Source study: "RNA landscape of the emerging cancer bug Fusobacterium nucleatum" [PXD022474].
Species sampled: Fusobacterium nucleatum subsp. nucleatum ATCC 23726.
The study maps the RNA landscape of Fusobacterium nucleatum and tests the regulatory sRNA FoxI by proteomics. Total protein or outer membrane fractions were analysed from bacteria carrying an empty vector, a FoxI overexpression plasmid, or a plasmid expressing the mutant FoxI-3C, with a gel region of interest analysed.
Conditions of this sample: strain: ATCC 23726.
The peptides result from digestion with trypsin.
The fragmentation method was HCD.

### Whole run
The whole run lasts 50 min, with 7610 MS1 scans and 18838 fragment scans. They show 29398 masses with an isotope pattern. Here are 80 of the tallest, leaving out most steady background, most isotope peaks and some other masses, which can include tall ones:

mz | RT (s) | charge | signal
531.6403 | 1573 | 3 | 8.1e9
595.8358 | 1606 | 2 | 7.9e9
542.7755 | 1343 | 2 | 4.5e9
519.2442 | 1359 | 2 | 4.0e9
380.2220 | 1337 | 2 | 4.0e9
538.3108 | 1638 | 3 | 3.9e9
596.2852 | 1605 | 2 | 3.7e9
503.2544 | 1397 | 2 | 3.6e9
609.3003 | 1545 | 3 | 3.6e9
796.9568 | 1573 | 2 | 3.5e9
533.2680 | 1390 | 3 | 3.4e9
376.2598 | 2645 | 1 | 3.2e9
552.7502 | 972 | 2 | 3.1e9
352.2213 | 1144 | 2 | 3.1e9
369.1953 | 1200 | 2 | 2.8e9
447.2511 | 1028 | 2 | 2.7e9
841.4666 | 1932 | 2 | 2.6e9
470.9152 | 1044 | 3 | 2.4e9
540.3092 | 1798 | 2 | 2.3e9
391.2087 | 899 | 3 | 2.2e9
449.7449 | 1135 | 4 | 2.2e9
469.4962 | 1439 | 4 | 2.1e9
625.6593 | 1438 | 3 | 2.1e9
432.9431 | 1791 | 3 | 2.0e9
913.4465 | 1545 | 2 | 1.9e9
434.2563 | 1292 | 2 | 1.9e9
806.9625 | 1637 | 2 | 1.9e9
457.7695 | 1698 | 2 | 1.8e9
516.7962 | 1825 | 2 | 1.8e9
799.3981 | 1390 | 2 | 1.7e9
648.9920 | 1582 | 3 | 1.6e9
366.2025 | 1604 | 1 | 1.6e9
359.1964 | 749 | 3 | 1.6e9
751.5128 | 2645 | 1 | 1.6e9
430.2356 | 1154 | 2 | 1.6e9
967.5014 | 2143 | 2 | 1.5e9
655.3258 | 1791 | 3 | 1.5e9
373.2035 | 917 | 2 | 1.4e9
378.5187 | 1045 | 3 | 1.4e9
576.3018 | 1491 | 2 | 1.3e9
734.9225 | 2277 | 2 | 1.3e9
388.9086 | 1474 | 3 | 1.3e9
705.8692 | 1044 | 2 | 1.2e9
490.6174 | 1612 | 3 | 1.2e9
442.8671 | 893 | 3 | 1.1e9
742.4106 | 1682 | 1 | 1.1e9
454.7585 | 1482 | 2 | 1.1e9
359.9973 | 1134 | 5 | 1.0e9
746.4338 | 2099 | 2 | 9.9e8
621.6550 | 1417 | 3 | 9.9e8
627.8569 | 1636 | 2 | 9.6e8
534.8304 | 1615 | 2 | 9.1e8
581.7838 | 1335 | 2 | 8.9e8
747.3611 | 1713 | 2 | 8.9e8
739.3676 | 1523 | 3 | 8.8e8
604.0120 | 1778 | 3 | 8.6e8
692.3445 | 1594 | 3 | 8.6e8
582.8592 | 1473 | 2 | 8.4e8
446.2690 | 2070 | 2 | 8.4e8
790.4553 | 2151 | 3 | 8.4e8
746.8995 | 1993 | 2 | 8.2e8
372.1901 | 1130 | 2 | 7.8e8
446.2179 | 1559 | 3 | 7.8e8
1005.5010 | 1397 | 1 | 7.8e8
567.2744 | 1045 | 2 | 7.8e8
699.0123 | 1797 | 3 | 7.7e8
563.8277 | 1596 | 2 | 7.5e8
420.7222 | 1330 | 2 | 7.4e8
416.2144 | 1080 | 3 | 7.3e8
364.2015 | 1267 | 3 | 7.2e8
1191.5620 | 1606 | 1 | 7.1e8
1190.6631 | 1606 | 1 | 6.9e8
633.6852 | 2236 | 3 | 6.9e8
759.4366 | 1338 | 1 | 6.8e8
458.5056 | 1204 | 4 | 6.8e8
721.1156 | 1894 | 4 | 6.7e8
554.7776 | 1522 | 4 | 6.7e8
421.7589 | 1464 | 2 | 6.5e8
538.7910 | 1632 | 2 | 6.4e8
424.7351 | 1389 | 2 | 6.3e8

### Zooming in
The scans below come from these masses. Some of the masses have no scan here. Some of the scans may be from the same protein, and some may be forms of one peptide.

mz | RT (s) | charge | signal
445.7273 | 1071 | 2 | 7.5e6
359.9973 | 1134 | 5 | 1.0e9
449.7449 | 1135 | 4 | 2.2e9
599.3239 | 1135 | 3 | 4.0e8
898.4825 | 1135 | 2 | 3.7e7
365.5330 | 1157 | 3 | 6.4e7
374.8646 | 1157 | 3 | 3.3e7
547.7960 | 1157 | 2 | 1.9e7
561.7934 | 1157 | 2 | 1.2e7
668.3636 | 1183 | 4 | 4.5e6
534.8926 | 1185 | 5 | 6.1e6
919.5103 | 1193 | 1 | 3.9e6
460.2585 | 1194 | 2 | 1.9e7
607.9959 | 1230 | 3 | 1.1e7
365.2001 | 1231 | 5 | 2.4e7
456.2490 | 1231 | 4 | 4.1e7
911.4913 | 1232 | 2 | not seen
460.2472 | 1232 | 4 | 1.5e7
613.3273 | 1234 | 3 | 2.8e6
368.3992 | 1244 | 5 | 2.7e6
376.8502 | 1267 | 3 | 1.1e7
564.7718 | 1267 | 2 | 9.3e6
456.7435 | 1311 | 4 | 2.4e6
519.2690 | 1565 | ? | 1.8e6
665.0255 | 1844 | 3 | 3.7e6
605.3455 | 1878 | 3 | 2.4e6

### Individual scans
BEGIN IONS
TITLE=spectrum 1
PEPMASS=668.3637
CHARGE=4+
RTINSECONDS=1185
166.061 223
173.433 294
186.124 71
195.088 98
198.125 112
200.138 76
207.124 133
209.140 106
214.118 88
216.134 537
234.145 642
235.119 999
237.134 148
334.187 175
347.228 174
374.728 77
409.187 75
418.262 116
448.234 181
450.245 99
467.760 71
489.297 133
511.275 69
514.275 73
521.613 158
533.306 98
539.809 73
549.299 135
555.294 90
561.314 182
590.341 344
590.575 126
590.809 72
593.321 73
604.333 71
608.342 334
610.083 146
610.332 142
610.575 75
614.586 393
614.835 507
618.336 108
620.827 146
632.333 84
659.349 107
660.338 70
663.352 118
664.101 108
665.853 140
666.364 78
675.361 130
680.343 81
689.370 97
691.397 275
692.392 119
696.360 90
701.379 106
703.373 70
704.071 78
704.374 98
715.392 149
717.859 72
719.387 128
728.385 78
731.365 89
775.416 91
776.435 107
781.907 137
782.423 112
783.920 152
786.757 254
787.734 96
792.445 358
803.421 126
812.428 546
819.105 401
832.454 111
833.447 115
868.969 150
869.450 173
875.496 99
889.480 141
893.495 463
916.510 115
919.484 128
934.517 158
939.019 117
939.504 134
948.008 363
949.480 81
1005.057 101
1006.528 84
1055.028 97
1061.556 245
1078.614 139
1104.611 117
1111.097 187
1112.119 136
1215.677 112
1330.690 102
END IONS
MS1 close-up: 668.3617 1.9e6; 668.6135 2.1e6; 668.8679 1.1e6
Identified fragments:
ion	m/z
y2	234.145
y3	347.228
y4	418.262
y5	489.297
y6	590.341
y7	691.397
y8	792.445
y9	893.495
y11	1078.614
y11^2+	539.809
y12	1215.677
y12^2+	608.342
y13	1330.690
y13^2+	665.853
y14^2+	715.392
y15^2+	783.920
y16^2+	812.428
y17^2+	868.969
y18^2+	919.484
y19^2+	948.008
y19^3+	632.333
y21^2+	1061.556
y22^2+	1111.097
y23^3+	786.757
y24^3+	819.105
y24^4+	614.586
b2	216.134
b4	450.245
b6	663.352
b7	776.435
b8	833.447
b9	934.517
b9^2+	467.760
b11	1104.611
b14^2+	728.385
b17^2+	889.480
b17^3+	593.321
b23^3+	775.416
y9-18	875.496
y16-18^2+	803.421
y19-17^2+	939.504
b2-18	198.125
b9-18	916.510
b14-18^2+	719.387
prec-17^4+	664.101
int. GK	186.124
int. GH	195.088
int. PH-28	207.124
int. HV-28	209.140
int. VN	214.118
int. PH	235.119
int. HV	237.134
int. PHV	334.187
int. PHVN	448.234
int. PHVNI	561.314
int. PHVNIG	618.336
y24^4+ M+1	614.835
Call: SKPHVNIGTIGHVDHGKTTTTAAISK
Match probability: 99%
Source protein: Elongation factor Tu (tuf, Q8R603)

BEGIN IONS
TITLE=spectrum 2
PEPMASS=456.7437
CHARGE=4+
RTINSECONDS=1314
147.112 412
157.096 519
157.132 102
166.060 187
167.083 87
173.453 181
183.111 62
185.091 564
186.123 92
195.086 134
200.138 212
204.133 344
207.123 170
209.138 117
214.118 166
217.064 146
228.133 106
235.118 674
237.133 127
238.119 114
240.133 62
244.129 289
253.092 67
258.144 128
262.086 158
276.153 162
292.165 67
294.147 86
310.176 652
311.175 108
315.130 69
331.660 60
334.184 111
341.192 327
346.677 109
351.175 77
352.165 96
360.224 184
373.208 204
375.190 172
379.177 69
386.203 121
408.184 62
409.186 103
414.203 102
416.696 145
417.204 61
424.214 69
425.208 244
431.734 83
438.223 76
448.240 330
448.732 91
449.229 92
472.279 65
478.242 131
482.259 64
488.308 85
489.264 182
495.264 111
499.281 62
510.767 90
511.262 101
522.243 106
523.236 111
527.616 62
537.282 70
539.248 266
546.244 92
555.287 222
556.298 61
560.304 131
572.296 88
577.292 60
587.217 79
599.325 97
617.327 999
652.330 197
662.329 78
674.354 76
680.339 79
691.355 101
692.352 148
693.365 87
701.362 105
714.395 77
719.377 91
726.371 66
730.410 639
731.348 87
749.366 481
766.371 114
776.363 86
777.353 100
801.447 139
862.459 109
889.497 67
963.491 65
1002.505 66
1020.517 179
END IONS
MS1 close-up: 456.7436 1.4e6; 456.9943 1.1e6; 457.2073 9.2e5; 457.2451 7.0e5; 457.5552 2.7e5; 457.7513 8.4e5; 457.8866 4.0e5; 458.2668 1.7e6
Identified fragments:
ion	m/z
y1	147.112
y2	204.133
y3	341.192
y5	555.287
y6	692.352
y6^2+	346.677
y7	749.366
y7^2+	375.190
y8	862.459
y8^2+	431.734
y9	963.491
y9^2+	482.259
y10	1020.517
y10^2+	510.767
y15^3+	527.616
b2	244.129
b4	478.242
b6	691.355
b14^3+	495.264
y2-18	186.123
y5-18	537.282
y7-18	731.348
y10-18	1002.505
int. HVD	352.165
int. NIGT	386.203
int. GHVD	409.186
Call: SK(fo)PHVNIGTIGHVDHGK
Match probability: 60%
Next best: (fo)-SKPHVNIGTIGHVDHGK [25%]; S(fo)KPHVNIGTIGHVDHGK [5%]
Source protein: Elongation factor Tu (tuf, Q8R603)

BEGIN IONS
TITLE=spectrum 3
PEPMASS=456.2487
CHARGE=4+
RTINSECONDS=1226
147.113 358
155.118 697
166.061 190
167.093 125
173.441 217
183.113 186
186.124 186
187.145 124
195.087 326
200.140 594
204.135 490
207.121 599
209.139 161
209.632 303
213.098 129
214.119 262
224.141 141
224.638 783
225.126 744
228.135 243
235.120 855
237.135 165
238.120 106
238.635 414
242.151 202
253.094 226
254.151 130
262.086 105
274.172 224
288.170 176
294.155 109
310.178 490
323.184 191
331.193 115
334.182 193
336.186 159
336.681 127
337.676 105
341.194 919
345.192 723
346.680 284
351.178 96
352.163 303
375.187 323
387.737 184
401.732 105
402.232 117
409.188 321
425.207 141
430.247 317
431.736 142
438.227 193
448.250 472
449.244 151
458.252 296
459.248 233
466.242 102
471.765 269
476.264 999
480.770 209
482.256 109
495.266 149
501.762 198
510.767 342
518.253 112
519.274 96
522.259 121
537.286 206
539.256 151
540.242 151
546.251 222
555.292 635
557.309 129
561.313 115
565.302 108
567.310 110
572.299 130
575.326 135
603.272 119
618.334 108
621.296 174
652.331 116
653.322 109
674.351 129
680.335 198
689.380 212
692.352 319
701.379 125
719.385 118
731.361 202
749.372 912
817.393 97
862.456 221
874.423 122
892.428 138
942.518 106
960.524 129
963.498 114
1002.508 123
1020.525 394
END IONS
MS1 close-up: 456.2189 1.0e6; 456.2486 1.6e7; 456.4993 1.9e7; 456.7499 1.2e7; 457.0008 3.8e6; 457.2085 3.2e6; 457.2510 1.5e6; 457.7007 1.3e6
Identified fragments:
ion	m/z
y1	147.113
y2	204.135
y3	341.194
y5	555.292
y6	692.352
y6^2+	346.680
y7	749.372
y7^2+	375.187
y8	862.456
y8^2+	431.736
y9	963.498
y9^2+	482.256
y10	1020.525
y10^2+	510.767
y11^2+	567.310
y14^3+	495.266
b2	242.151
b4	476.264
b4^2+	238.635
b5	575.326
b5^2+	288.170
b6	689.380
b6^2+	345.192
b7^2+	401.732
b8^2+	430.247
b9	960.524
b9^2+	480.770
y2-18	186.124
y3-18	323.184
y5-18	537.286
y6-18^2+	337.676
y7-18	731.361
y10-18	1002.508
y10-18^2+	501.762
b2-18	224.141
b2-17	225.126
b4-18	458.252
b6-18^2+	336.186
b6-17^2+	336.681
b9-18	942.518
b9-18^2+	471.765
int. GH-28	167.093
int. GH	195.087
int. NI-28	200.140
int. HV-28	209.139
int. VN	214.119
int. NI	228.135
int. PH	235.120
int. HV	237.135
int. DH	253.094
int. GHV	294.155
int. HVN	351.178
int. HVD	352.163
int. GHVD	409.188
int. PHVNI	561.313
Call: (+26)-SKPHVNIGTIGHVDHGK
Match probability: 85%
Next best: anything else [15%]
Source protein: Elongation factor Tu (tuf, Q8R603)

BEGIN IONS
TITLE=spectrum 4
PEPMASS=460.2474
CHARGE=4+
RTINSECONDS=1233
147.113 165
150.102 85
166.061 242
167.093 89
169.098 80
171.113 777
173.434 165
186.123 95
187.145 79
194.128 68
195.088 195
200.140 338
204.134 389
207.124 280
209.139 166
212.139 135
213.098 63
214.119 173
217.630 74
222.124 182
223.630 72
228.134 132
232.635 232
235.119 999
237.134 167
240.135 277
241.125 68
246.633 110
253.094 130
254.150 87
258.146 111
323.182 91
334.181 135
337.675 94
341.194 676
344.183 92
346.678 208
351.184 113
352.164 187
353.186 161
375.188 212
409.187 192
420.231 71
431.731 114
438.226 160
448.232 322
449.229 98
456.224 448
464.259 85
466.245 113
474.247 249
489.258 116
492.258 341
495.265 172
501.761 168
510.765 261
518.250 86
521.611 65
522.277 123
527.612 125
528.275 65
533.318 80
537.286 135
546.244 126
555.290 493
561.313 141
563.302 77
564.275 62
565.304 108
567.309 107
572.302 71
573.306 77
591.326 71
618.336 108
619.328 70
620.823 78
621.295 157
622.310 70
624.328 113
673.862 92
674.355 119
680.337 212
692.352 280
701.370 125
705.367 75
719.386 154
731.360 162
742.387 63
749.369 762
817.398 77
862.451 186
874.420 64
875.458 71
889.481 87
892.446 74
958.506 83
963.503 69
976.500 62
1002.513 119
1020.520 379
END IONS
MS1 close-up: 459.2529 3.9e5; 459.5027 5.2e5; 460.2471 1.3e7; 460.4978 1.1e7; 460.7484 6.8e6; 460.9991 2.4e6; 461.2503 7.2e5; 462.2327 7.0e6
Relative to scan 3, the neutral mass is about 15.99 Da heavier. Recurring here: that scan's y7^2+, y8, y8^2+, y9, y10, y10^2+, y11^2+ and y14^3+. Moved by the same mass, divided by the ion's charge: scan 3's b2 to 258.146, b4 to 492.258, b4^2+ to 246.633, b5 to 591.326, b6 to 705.367.
Identified fragments:
ion	m/z
y1	147.113
y2	204.134
y3	341.194
y4	456.224
y5	555.290
y6	692.352
y6^2+	346.678
y7	749.369
y7^2+	375.188
y8	862.451
y8^2+	431.731
y9	963.503
y10	1020.520
y10^2+	510.765
y11^2+	567.309
y12^2+	624.328
y13^2+	673.862
y14^2+	742.387
y14^3+	495.265
y15^3+	527.612
b2	258.146
b4	492.258
b4^2+	246.633
b5	591.326
b6	705.367
b6^2+	353.186
y2-18	186.123
y3-18	323.182
y5-18	537.286
y6-18^2+	337.675
y7-18	731.360
y10-18	1002.513
y10-18^2+	501.761
b2-18	240.135
b3-18^2+	169.098
b4-18	474.247
b6-18^2+	344.183
b9-18	958.506
b11-17^2+	565.304
a4	464.259
int. GH-28	167.093
int. IG	171.113
int. GH	195.088
int. NI-28	200.140
int. PH-28	207.124
int. HV-28	209.139
int. VN	214.119
int. NI	228.134
int. PH	235.119
int. HV	237.134
int. DH	253.094
int. HVD	352.164
int. PHVN	448.232
int. PHVNI	561.313
int. PHVNIG	618.336
Call: (ac)-SKPHVNIGTIGHVDHGK
Match probability: 80%
Next best: anything else [20%]
Source protein: Elongation factor Tu (tuf, Q8R603), if the peptide is right

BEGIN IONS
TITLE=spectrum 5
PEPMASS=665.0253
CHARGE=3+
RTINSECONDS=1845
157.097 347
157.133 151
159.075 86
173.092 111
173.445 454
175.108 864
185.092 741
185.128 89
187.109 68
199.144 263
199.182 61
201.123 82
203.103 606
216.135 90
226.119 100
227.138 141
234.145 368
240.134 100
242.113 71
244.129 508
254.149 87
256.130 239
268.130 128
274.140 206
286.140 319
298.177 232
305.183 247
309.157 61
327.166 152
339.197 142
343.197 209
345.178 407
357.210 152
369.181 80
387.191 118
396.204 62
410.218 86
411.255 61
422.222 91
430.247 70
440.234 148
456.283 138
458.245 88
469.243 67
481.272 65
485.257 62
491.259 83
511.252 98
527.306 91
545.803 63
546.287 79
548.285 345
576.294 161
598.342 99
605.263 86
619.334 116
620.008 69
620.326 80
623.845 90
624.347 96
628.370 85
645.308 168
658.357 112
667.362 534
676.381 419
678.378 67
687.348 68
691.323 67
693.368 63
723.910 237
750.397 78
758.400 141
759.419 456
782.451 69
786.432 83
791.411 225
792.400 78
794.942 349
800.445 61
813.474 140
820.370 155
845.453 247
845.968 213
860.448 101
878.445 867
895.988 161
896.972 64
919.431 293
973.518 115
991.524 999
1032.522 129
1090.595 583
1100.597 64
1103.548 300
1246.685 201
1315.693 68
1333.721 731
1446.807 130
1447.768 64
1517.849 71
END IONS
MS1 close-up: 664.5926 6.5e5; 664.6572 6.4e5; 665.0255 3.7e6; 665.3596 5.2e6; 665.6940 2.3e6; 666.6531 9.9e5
Identified fragments:
ion	m/z
y2	234.145
y3	305.183
y4	491.259
y5	548.285
y6	676.381
y7	791.411
y7^2+	396.204
y8	878.445
y9	991.524
y10	1090.595
y10^2+	545.803
y11	1246.685
y11^2+	623.845
y12	1333.721
y12^2+	667.362
y13	1446.807
y13^2+	723.910
y14	1517.849
y14^2+	759.419
y15^2+	794.942
y16^2+	845.453
y17^2+	895.988
b2	203.103
y2-18	216.135
y6-18	658.357
y9-18	973.518
y12-18	1315.693
y15-17^2+	786.432
b2-18	185.092
b3-18	286.140
b4-18	387.191
a2	175.108
int. AI-28	157.133
int. TA	173.092
int. AI	185.128
int. IS	201.123
int. SK(fo)-18	226.119
int. SK(fo)	244.129
int. TTA-18	256.130
int. TTA	274.140
int. SK(fo)V	343.197
int. TTAA	345.178
int. ISK(fo)V	456.283
y11^2+ M+1	624.347
Call: TTTTAAISK(fo)VLSDKGWASK
Match probability: 90%
Source protein: Elongation factor Tu (tuf, Q8R603)

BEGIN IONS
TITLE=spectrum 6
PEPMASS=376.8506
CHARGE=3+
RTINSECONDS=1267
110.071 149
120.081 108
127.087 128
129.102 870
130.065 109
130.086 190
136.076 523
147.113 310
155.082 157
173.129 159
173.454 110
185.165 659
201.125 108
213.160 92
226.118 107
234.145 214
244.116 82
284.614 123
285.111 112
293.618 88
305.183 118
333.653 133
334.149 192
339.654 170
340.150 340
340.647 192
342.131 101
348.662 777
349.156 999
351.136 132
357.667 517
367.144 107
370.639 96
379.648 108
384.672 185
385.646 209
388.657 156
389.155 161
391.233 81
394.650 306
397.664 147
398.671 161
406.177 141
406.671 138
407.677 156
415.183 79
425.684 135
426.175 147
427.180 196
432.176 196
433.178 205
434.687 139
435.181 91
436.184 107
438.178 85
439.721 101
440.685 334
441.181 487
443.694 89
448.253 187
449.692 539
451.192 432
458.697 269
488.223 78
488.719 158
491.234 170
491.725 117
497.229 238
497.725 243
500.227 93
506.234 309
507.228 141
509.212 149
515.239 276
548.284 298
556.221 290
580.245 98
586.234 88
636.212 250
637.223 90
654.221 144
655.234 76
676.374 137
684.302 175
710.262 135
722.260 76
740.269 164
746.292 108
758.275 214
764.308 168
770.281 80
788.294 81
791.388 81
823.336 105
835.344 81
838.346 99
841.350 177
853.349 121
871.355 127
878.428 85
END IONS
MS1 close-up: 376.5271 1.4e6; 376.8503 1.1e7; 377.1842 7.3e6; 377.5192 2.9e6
Relative to scan 5, this peptide measures about 864.52 Da lighter. Shared peaks include that scan's y2, y3, y5 and y6.
Identified fragments:
ion	m/z
y1	147.113
y2	234.145
y3	305.183
y5	548.284
y6	676.374
y7^2+	415.183
y8^2+	458.697
y9^2+	515.239
b2	213.160
b9^2+	491.725
y1-18	129.102
y1-17	130.086
y7-18^2+	406.177
y7-17^2+	406.671
y8-18^2+	449.692
y9-18^2+	506.234
a2	185.165
Call: VLSDKGWASK plus a calcium ion in place of two protons (+37.947 Da), site not determined
Match probability: 90%
Source protein: Elongation factor Tu (tuf, Q8R603)

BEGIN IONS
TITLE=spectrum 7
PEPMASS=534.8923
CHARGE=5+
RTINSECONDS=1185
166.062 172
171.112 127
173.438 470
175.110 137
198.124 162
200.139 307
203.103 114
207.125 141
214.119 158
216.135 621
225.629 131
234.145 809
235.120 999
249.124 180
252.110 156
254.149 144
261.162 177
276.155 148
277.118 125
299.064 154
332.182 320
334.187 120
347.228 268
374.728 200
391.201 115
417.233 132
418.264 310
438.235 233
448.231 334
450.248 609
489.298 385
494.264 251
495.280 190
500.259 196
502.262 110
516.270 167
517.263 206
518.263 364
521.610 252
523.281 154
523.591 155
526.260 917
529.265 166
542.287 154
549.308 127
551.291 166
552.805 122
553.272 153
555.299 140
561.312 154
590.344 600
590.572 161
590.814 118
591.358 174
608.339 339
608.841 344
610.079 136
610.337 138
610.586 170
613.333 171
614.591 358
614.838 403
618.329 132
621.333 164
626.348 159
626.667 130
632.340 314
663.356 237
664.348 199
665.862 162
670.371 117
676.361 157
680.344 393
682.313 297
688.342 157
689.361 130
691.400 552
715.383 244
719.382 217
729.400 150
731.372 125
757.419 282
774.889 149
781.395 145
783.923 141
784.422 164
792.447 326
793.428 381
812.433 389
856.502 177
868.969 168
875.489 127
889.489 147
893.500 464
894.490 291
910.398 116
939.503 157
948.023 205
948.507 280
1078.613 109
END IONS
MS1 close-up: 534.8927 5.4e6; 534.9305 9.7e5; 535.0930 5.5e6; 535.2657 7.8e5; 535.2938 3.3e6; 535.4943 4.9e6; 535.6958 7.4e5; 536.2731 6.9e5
The same neutral mass as scan 1, at another charge and at about the same time. Recurring here: scan 1's y11, y12^2+, y13^2+, y14^2+, y15^2+, y16^2+, y17^2+ and y19^3+.
Identified fragments:
ion	m/z
y2	234.145
y3	347.228
y4	418.264
y5	489.298
y6	590.344
y7	691.400
y8	792.447
y9	893.500
y11	1078.613
y12^2+	608.339
y13^2+	665.862
y14^2+	715.383
y15^2+	783.923
y16^2+	812.433
y17^2+	868.969
y18^3+	613.333
y19^3+	632.340
b2	216.135
b4	450.248
b4^2+	225.629
b5	549.308
b6	663.356
b6^2+	332.182
b8^2+	417.233
b11^2+	552.805
b12^2+	621.333
b17^2+	889.489
y9-18	875.489
y19-17^2+	939.503
b2-18	198.124
b14-18^2+	719.382
int. PHV	334.187
int. PHVN	448.231
int. PHVNI	561.312
y12^2+ M+1	608.841
y15^2+ M+1	784.422
Call: SKPHVNIGTIGHVDHGKTTTTAAISK
Match probability: 99%
Source protein: Elongation factor Tu (tuf, Q8R603)

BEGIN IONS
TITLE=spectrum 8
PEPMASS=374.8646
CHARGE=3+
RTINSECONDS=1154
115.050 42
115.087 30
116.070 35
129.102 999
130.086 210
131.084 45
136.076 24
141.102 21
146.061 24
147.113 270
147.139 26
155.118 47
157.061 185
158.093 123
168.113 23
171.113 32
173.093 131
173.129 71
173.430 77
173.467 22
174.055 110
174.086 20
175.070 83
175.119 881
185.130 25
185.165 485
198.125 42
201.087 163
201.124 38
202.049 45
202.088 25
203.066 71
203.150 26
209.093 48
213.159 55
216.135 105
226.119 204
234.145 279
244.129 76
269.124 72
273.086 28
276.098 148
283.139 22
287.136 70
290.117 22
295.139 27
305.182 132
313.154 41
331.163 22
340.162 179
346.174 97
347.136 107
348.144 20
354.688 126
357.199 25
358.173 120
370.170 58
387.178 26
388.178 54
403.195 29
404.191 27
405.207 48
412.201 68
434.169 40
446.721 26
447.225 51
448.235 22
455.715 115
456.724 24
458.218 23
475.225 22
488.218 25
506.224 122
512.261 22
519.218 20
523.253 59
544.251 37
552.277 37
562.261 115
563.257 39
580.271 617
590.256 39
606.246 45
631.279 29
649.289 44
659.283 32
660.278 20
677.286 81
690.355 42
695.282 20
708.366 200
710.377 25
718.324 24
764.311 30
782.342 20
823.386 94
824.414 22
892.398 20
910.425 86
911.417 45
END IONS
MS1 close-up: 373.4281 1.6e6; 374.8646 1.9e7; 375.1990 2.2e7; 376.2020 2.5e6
Against scan 6, this peptide measures about 5.96 Da lighter. Recurring here: scan 6's b2, y1, y2 and y3. Moved by the same mass, divided by the ion's charge: that scan's y7^2+ to 412.201, y8^2+ to 455.715, y9^2+ to 512.261.
Identified fragments:
ion	m/z
y1	147.113
y2	234.145
y3	305.182
y4	523.253
y5	580.271
y6	708.366
y6^2+	354.688
y7	823.386
y7^2+	412.201
y8	910.425
y8^2+	455.715
y9^2+	512.261
b2	213.159
y1-18	129.102
y1-17	130.086
y2-18	216.135
y4-17	506.224
y5-18	562.261
y6-18	690.355
y6-17^2+	346.174
y7-18^2+	403.195
a2	185.165
int. SDK	331.163
int. GW(diox)A	347.136
int. KGW(diox)	404.191
int. GW(diox)AS	434.169
int. DKGW(diox)	519.218
Call: VLSDKGW(diox)ASK
Match probability: 90%
Source protein: Elongation factor Tu (tuf, Q8R603)

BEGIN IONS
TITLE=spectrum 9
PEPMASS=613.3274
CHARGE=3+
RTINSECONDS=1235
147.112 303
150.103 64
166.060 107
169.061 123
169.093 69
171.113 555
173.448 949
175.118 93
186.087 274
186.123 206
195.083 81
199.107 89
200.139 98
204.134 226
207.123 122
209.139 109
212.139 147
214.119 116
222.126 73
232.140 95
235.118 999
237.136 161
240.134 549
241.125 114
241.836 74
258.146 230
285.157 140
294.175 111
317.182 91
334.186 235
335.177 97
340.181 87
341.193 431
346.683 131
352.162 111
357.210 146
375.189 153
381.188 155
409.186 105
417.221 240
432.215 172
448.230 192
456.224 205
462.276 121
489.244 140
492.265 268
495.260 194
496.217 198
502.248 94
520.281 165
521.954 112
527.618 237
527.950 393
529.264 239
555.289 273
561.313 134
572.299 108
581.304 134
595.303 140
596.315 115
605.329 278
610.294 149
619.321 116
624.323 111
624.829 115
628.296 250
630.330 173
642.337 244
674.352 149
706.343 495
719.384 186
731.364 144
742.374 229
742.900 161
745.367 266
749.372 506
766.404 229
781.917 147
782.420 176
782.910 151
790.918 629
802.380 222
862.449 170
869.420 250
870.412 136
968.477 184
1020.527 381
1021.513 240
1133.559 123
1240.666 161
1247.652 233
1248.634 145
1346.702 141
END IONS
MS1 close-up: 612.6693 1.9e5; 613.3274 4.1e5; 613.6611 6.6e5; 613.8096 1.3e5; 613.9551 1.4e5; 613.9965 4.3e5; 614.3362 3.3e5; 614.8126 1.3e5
Against scan 3, the neutral mass is about 15.99 Da heavier. Shared peaks include scan 3's y2, y3, y5, y6^2+, y7, y7^2+, y8 and y10. Shifted by that mass: that scan's b2 to 258.146, b4 to 492.265.
Identified fragments:
ion	m/z
y1	147.112
y2	204.134
y3	341.193
y4	456.224
y5	555.289
y6^2+	346.683
y7	749.372
y7^2+	375.189
y8	862.449
y10	1020.527
y12	1247.652
y12^2+	624.323
y13	1346.702
y15^2+	790.918
y15^3+	527.618
b2	258.146
b4	492.265
b12^2+	642.337
y2-18	186.123
y7-18	731.364
y10-17^2+	502.248
y15-18^2+	781.917
y15-17^2+	782.420
b2-18	240.134
int. NIG	285.157
int. PHV	334.186
int. HVD	352.162
int. GHVD	409.186
int. PHVN	448.230
int. PHVNI	561.313
y15^3+ M+1	527.950
y12^2+ M+1	624.829
Call: (ac)-SKPHVNIGTIGHVDHGK
Match probability: 85%
Next best: anything else [15%]
Source protein: Elongation factor Tu (tuf, Q8R603)

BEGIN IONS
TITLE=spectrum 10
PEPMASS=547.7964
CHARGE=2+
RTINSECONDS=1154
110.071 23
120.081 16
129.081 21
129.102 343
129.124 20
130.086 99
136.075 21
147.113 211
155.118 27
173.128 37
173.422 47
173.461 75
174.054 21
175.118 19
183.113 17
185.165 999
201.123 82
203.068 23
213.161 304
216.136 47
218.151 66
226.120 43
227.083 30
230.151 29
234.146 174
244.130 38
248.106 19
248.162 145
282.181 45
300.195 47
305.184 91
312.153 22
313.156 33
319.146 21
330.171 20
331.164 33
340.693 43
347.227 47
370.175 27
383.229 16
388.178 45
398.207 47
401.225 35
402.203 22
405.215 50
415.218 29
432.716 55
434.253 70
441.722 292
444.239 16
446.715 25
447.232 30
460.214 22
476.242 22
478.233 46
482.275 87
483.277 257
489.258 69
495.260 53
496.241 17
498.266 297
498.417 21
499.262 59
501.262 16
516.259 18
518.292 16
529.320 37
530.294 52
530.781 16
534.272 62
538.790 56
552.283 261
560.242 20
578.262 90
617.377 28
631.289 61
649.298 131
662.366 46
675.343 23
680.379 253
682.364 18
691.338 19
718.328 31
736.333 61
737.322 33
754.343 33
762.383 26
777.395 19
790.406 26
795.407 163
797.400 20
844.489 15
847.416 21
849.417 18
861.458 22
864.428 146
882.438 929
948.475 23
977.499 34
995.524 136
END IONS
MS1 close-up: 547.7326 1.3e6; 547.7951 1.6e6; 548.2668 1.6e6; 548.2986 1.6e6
Against scan 8, the neutral mass is about 27.99 Da lighter. Recurring here: that scan's b2, y1, y2 and y3. Shifted by that mass, divided by the ion's charge: that scan's y4 to 495.260, y5 to 552.283, y6 to 680.379, y6^2+ to 340.693, y7 to 795.407.
Identified fragments:
ion	m/z
y1	147.113
y2	234.146
y3	305.184
y4	495.260
y5	552.283
y6	680.379
y6^2+	340.693
y7	795.407
y7^2+	398.207
y8	882.438
y8^2+	441.722
y9	995.524
y9^2+	498.266
b2	213.161
b3	300.195
b4	415.218
b7	790.406
b8	861.458
b9	948.475
y1-18	129.102
y1-17	130.086
y2-18	216.136
y4-17	478.233
y5-18	534.272
y6-18	662.366
y7-18	777.395
y8-18	864.428
y8-18^2+	432.716
y9-18	977.499
y9-18^2+	489.258
b3-18	282.181
a2	185.165
prec-18^2+	538.790
int. LS-28	173.128
int. LS-18	183.113
int. LS	201.123
int. SD	203.068
int. DK	244.130
int. GW(kyn)	248.106
int. SDK-18	313.156
int. SDK	331.164
Call: VLSDKGW(kyn)ASK
Match probability: 90%
Source protein: Elongation factor Tu (tuf, Q8R603)

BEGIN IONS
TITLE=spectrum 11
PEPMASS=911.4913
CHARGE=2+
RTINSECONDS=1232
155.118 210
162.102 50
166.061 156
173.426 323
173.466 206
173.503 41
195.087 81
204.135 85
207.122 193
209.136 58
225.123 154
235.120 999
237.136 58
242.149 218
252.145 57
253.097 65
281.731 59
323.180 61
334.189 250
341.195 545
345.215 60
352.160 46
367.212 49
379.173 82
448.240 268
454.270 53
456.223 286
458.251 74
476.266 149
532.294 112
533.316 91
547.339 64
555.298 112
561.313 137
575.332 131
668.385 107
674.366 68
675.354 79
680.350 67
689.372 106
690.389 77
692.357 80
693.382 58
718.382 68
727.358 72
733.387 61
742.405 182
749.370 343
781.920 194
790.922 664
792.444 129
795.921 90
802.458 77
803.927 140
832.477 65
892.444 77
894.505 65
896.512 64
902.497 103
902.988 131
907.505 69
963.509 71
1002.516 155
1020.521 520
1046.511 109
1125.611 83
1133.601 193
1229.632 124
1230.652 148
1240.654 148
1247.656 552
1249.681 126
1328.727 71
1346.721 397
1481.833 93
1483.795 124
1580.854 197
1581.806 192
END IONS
Same neutral mass as scan 3, at another charge and at about the same time. Shared peaks include scan 3's b6, y2, y3, y5, y6, y7, y9 and y10.
Identified fragments:
ion	m/z
y2	204.135
y3	341.195
y4	456.223
y5	555.298
y6	692.357
y7	749.370
y9	963.509
y10	1020.521
y11	1133.601
y12	1247.656
y13	1346.721
y14	1483.795
y14^2+	742.405
y15	1580.854
y15^2+	790.922
b2	242.149
b4	476.266
b5	575.332
b6	689.372
b7	802.458
y10-18	1002.516
y12-18	1229.632
y12-17	1230.652
y13-18	1328.727
y14-18^2+	733.387
y15-18^2+	781.920
b2-17	225.123
b4-18	458.251
b12-18	1249.681
a5	547.339
prec-18^2+	902.497
prec-17^2+	902.988
int. GH	195.087
int. PH	235.120
int. HV	237.136
int. DH	253.097
int. PHV	334.189
int. HVD	352.160
Call: (+26)-SKPHVNIGTIGHVDHGK
Match probability: 80%
Next best: anything else [20%]
Source protein: Elongation factor Tu (tuf, Q8R603), if the peptide is right

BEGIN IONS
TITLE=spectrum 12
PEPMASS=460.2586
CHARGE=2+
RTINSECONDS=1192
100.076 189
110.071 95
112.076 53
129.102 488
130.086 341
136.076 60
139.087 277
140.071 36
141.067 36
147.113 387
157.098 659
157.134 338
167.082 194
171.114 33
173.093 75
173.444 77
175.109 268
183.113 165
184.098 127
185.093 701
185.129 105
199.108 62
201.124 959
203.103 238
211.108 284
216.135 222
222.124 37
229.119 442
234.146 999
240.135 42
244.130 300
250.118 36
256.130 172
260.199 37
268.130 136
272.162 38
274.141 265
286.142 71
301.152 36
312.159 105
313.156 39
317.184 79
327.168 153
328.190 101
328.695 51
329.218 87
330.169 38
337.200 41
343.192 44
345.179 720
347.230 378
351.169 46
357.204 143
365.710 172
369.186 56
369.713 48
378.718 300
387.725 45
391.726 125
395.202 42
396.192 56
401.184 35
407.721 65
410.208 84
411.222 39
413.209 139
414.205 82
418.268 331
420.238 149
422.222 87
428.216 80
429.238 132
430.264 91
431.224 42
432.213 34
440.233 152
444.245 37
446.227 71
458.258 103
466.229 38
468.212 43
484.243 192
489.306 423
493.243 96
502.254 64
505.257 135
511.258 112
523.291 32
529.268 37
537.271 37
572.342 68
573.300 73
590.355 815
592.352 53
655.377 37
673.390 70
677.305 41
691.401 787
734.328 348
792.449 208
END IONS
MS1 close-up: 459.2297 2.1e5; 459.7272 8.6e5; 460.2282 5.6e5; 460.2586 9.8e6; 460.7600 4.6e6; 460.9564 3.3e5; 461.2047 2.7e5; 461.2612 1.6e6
Relative to scan 7, the neutral mass is about 1750.92 Da lighter. Recurring here: scan 7's y2, y3, y4, y5, y6, y7 and y8.
Identified fragments:
ion	m/z
y1	147.113
y2	234.146
y3	347.230
y4	418.268
y5	489.306
y6	590.355
y7	691.401
y8	792.449
b2	229.119
b3	330.169
b5	502.254
y1-18	129.102
y1-17	130.086
y2-18	216.135
y3-18	329.218
y6-18	572.342
y7-18	673.390
y7-18^2+	337.200
y8-18^2+	387.725
b2-18	211.108
b3-18	312.159
b4-18	413.209
b5-18	484.243
a1	100.076
a2	201.124
int. AI-28	157.134
int. TA	173.093
int. TT-28	175.109
int. TT-18	185.093
int. AI	185.129
int. TT	203.103
int. TAA	244.130
int. TTA-18	256.130
int. AIS	272.162
int. TTA	274.141
int. TTAA	345.179
Call: (+26)-TTTTAAISK
Match probability: 90%
Source protein: Elongation factor Tu (tuf, Q8R603)

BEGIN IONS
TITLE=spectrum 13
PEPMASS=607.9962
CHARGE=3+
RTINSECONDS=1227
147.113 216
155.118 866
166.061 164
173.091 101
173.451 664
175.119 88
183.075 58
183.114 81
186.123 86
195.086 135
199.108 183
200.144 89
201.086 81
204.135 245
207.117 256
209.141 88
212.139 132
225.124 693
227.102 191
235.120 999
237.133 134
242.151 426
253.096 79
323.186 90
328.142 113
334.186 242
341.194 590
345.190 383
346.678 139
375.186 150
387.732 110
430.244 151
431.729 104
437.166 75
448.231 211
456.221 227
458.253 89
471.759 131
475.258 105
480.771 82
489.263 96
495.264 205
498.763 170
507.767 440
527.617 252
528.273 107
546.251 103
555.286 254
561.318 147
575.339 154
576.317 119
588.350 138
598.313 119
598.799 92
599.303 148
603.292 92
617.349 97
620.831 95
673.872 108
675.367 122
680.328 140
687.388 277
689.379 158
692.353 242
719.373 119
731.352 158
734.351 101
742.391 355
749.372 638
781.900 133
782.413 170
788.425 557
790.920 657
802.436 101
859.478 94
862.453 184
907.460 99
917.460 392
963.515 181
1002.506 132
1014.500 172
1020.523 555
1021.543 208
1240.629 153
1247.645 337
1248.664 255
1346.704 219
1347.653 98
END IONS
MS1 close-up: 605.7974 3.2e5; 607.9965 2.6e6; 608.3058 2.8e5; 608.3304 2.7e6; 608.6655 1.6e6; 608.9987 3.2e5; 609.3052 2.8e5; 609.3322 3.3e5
The same neutral mass as scan 3, in a different charge state and at about the same time. Recurring here: scan 3's y6^2+, y7, y7^2+, y8, y8^2+, y9, y10 and y14^3+.
Identified fragments:
ion	m/z
y1	147.113
y2	204.135
y3	341.194
y4	456.221
y5	555.286
y6	692.353
y6^2+	346.678
y7	749.372
y7^2+	375.186
y8	862.453
y8^2+	431.729
y9	963.515
y10	1020.523
y12	1247.645
y13	1346.704
y13^2+	673.872
y14^2+	742.391
y14^3+	495.264
y15^2+	790.920
y15^3+	527.617
b2	242.151
b5	575.339
b6	689.379
b6^2+	345.190
b8	859.478
b8^2+	430.244
b9^2+	480.771
y2-18	186.123
y7-18	731.352
y10-18	1002.506
y15-18^2+	781.900
y15-17^2+	782.413
b2-17	225.124
b4-18	458.253
b9-18^2+	471.759
b13-17^2+	675.367
int. GH	195.086
int. HV-28	209.141
int. PH	235.120
int. HV	237.133
int. DH	253.096
int. PHV	334.186
int. PHVN	448.231
int. PHVNI	561.318
Call: (+26)-SKPHVNIGTIGHVDHGK
Match probability: 80%
Next best: anything else [20%]
Source protein: Elongation factor Tu (tuf, Q8R603), if the peptide is right

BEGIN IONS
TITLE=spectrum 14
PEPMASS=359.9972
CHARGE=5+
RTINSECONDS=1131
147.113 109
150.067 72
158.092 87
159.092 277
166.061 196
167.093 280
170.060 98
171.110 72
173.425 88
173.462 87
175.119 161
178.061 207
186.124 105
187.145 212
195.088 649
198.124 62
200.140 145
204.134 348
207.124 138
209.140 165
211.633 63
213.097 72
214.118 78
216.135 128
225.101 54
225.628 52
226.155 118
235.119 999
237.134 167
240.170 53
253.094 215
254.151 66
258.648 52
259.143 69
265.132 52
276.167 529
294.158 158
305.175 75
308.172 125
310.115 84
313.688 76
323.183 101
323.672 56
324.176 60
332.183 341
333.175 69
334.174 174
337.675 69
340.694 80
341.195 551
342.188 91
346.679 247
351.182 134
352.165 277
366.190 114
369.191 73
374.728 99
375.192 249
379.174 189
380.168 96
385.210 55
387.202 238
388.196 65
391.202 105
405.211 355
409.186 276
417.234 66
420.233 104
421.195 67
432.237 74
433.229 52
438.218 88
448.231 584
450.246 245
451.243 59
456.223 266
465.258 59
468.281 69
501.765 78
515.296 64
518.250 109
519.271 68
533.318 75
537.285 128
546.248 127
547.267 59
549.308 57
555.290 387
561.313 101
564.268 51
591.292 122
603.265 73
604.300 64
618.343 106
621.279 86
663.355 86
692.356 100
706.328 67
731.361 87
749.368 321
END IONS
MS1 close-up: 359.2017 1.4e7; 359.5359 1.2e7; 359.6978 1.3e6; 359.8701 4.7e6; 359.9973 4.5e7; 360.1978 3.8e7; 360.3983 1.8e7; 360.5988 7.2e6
Against scan 3, this peptide measures about 26.02 Da lighter. The peaks in common include that scan's y1, y2, y3, y5, y6, y6^2+, y7 and y7^2+. Shifted by that mass, divided by the ion's charge: scan 3's b2 to 216.135, b4 to 450.246, b4^2+ to 225.628, b5 to 549.308, b6 to 663.355.
Identified fragments:
ion	m/z
y1	147.113
y2	204.134
y3	341.195
y4	456.223
y5	555.290
y6	692.356
y6^2+	346.679
y7	749.368
y7^2+	375.192
b2	216.135
b4	450.246
b4^2+	225.628
b5	549.308
b6	663.355
b6^2+	332.183
b8^2+	417.234
y2-18	186.124
y4-18	438.218
y5-18	537.285
y6-18^2+	337.675
y7-18	731.361
y10-18^2+	501.765
b2-18	198.124
b4-18	432.237
b6-18^2+	323.183
b6-17^2+	323.672
b10-18^2+	515.296
int. GHV	294.158
int. IGH	308.172
int. DHG	310.115
int. HVD	352.165
int. GHVD	409.186
int. PHVN	448.231
int. PHVNI	561.313
Call: SKPHVNIGTIGHVDHGK
Match probability: 99%
Source protein: Elongation factor Tu (tuf, Q8R603)

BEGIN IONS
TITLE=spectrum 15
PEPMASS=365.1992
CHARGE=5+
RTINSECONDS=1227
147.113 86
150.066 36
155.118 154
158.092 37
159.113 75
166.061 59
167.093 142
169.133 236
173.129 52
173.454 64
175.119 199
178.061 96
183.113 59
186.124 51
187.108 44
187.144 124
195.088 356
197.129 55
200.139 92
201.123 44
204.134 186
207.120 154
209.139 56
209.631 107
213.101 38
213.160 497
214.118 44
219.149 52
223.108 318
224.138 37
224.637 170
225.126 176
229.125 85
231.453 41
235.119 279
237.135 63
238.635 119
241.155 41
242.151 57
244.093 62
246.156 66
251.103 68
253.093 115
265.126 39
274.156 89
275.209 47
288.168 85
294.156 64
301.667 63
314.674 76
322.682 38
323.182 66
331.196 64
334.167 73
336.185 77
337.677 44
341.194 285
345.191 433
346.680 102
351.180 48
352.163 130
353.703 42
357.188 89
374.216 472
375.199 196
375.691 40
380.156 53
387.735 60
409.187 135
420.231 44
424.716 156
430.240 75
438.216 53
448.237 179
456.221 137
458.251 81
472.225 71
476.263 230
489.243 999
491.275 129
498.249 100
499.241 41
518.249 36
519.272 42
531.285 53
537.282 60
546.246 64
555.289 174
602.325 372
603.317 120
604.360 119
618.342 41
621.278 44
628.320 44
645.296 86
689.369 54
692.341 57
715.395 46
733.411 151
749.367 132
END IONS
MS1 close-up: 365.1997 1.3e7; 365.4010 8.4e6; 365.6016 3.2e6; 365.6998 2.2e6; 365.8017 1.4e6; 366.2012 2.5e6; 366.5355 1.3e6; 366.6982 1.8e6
The same neutral mass as scan 3, in a different charge state and at about the same time. The peaks in common include that scan's b8^2+, y1, y2, y3, y5, y6, y6^2+ and y7.
Identified fragments:
ion	m/z
y1	147.113
y2	204.134
y3	341.194
y4	456.221
y5	555.289
y6	692.341
y6^2+	346.680
y6^3+	231.453
y7	749.367
b2	242.151
b4	476.263
b4^2+	238.635
b5^2+	288.168
b6	689.369
b6^2+	345.191
b8^2+	430.240
y2-18	186.124
y2-17	187.108
y3-18	323.182
y4-18	438.216
y5-18	537.282
y6-18^2+	337.677
b2-18	224.138
b2-17	225.126
b4-18	458.251
b6-18^2+	336.185
int. GHV	294.156
int. HVN	351.180
int. HVD	352.163
int. GHVD	409.187
Call: (+26)-SKPHVNIGTIGHVDHGK
Match probability: 85%
Next best: anything else [15%]
Source protein: Elongation factor Tu (tuf, Q8R603)

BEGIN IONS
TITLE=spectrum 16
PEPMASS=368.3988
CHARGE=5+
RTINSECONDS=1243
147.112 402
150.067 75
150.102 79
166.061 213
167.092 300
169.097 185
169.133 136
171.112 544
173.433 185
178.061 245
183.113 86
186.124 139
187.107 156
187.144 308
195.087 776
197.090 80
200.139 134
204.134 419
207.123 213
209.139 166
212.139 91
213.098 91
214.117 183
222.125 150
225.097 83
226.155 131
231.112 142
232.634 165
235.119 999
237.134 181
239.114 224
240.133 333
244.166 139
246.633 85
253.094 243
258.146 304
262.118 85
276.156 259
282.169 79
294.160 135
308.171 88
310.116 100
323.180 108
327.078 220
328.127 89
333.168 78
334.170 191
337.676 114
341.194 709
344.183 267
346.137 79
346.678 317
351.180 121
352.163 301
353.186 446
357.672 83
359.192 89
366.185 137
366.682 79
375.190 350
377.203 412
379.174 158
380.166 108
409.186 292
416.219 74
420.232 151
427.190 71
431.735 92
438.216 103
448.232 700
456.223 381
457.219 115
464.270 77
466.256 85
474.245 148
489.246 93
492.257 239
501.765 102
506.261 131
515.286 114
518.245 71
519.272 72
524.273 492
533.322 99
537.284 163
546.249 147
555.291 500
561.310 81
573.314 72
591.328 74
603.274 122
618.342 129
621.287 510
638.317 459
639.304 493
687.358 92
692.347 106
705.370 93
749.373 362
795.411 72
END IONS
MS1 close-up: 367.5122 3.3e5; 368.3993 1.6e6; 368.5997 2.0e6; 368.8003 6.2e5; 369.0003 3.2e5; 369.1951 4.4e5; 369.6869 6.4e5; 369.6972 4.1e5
Same neutral mass as scan 9, in a different charge state and at about the same time. The peaks in common include scan 9's y1, y2, y3, y4, y5, y6^2+, y7 and y7^2+.
Identified fragments:
ion	m/z
y1	147.112
y2	204.134
y3	341.194
y4	456.223
y5	555.291
y6	692.347
y6^2+	346.678
y7	749.373
y7^2+	375.190
y8^2+	431.735
b2	258.146
b4	492.257
b4^2+	246.633
b5	591.328
b6	705.370
b6^2+	353.186
y2-18	186.124
y2-17	187.107
y4-18	438.216
y5-18	537.284
y6-18^2+	337.676
y7-18^2+	366.185
y7-17^2+	366.682
y10-18^2+	501.765
b2-18	240.133
b3-18^2+	169.097
b4-18	474.245
b5-18	573.314
b6-18	687.358
b6-18^2+	344.183
int. IGH	308.171
int. DHG	310.116
int. HVN	351.180
int. HVD	352.163
int. GHVD	409.186
int. PHVN	448.232
int. PHVNIG	618.342
Call: (ac)-SKPHVNIGTIGHVDHGK
Match probability: 85%
Next best: anything else [15%]
Source protein: Elongation factor Tu (tuf, Q8R603)

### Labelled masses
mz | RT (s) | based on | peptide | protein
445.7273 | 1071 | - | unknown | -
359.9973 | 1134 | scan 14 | SKPHVNIGTIGHVDHGK | tuf
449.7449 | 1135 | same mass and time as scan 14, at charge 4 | SKPHVNIGTIGHVDHGK | tuf
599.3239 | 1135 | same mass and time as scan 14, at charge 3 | SKPHVNIGTIGHVDHGK | tuf
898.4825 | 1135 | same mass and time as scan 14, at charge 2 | SKPHVNIGTIGHVDHGK | tuf
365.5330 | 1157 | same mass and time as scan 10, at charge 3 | VLSDKGW(kyn)ASK | tuf
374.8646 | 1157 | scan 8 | VLSDKGW(diox)ASK | tuf
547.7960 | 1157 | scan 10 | VLSDKGW(kyn)ASK | tuf
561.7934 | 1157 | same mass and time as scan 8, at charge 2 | VLSDKGW(diox)ASK | tuf
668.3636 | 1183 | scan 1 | SKPHVNIGTIGHVDHGKTTTTAAISK | tuf
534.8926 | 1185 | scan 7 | SKPHVNIGTIGHVDHGKTTTTAAISK | tuf
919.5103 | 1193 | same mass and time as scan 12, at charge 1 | (+26)-TTTTAAISK | tuf
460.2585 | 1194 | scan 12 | (+26)-TTTTAAISK | tuf
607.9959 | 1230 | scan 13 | (+26)-SKPHVNIGTIGHVDHGK (uncertain) | tuf, if the peptide is right
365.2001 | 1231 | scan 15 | (+26)-SKPHVNIGTIGHVDHGK | tuf
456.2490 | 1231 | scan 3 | (+26)-SKPHVNIGTIGHVDHGK | tuf
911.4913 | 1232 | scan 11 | (+26)-SKPHVNIGTIGHVDHGK (uncertain) | tuf, if the peptide is right
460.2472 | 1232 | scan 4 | (ac)-SKPHVNIGTIGHVDHGK (uncertain) | tuf, if the peptide is right
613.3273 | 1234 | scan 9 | (ac)-SKPHVNIGTIGHVDHGK | tuf
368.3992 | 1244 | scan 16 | (ac)-SKPHVNIGTIGHVDHGK | tuf
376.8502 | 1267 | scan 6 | VLSDKGWASK, carrying a calcium ion in place of two protons (+37.947 Da) at an undetermined site | tuf
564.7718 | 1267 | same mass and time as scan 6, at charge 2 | VLSDKGWASK with a calcium ion in place of two protons (+37.947 Da) (unlocalised) | tuf
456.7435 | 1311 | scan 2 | SK(fo)PHVNIGTIGHVDHGK (site uncertain) | tuf
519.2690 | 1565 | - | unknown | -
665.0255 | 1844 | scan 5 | TTTTAAISK(fo)VLSDKGWASK | tuf
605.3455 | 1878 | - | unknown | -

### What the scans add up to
- Scans 1, 2, 3, 5, 6, 7, 8, 9, 10, 12, 14, 15 and 16: 5 peptides of Elongation factor Tu (tuf, Q8R603). These scans cover residues 9-44 of its 394 residues. Scans 4, 11 and 13 may belong here too.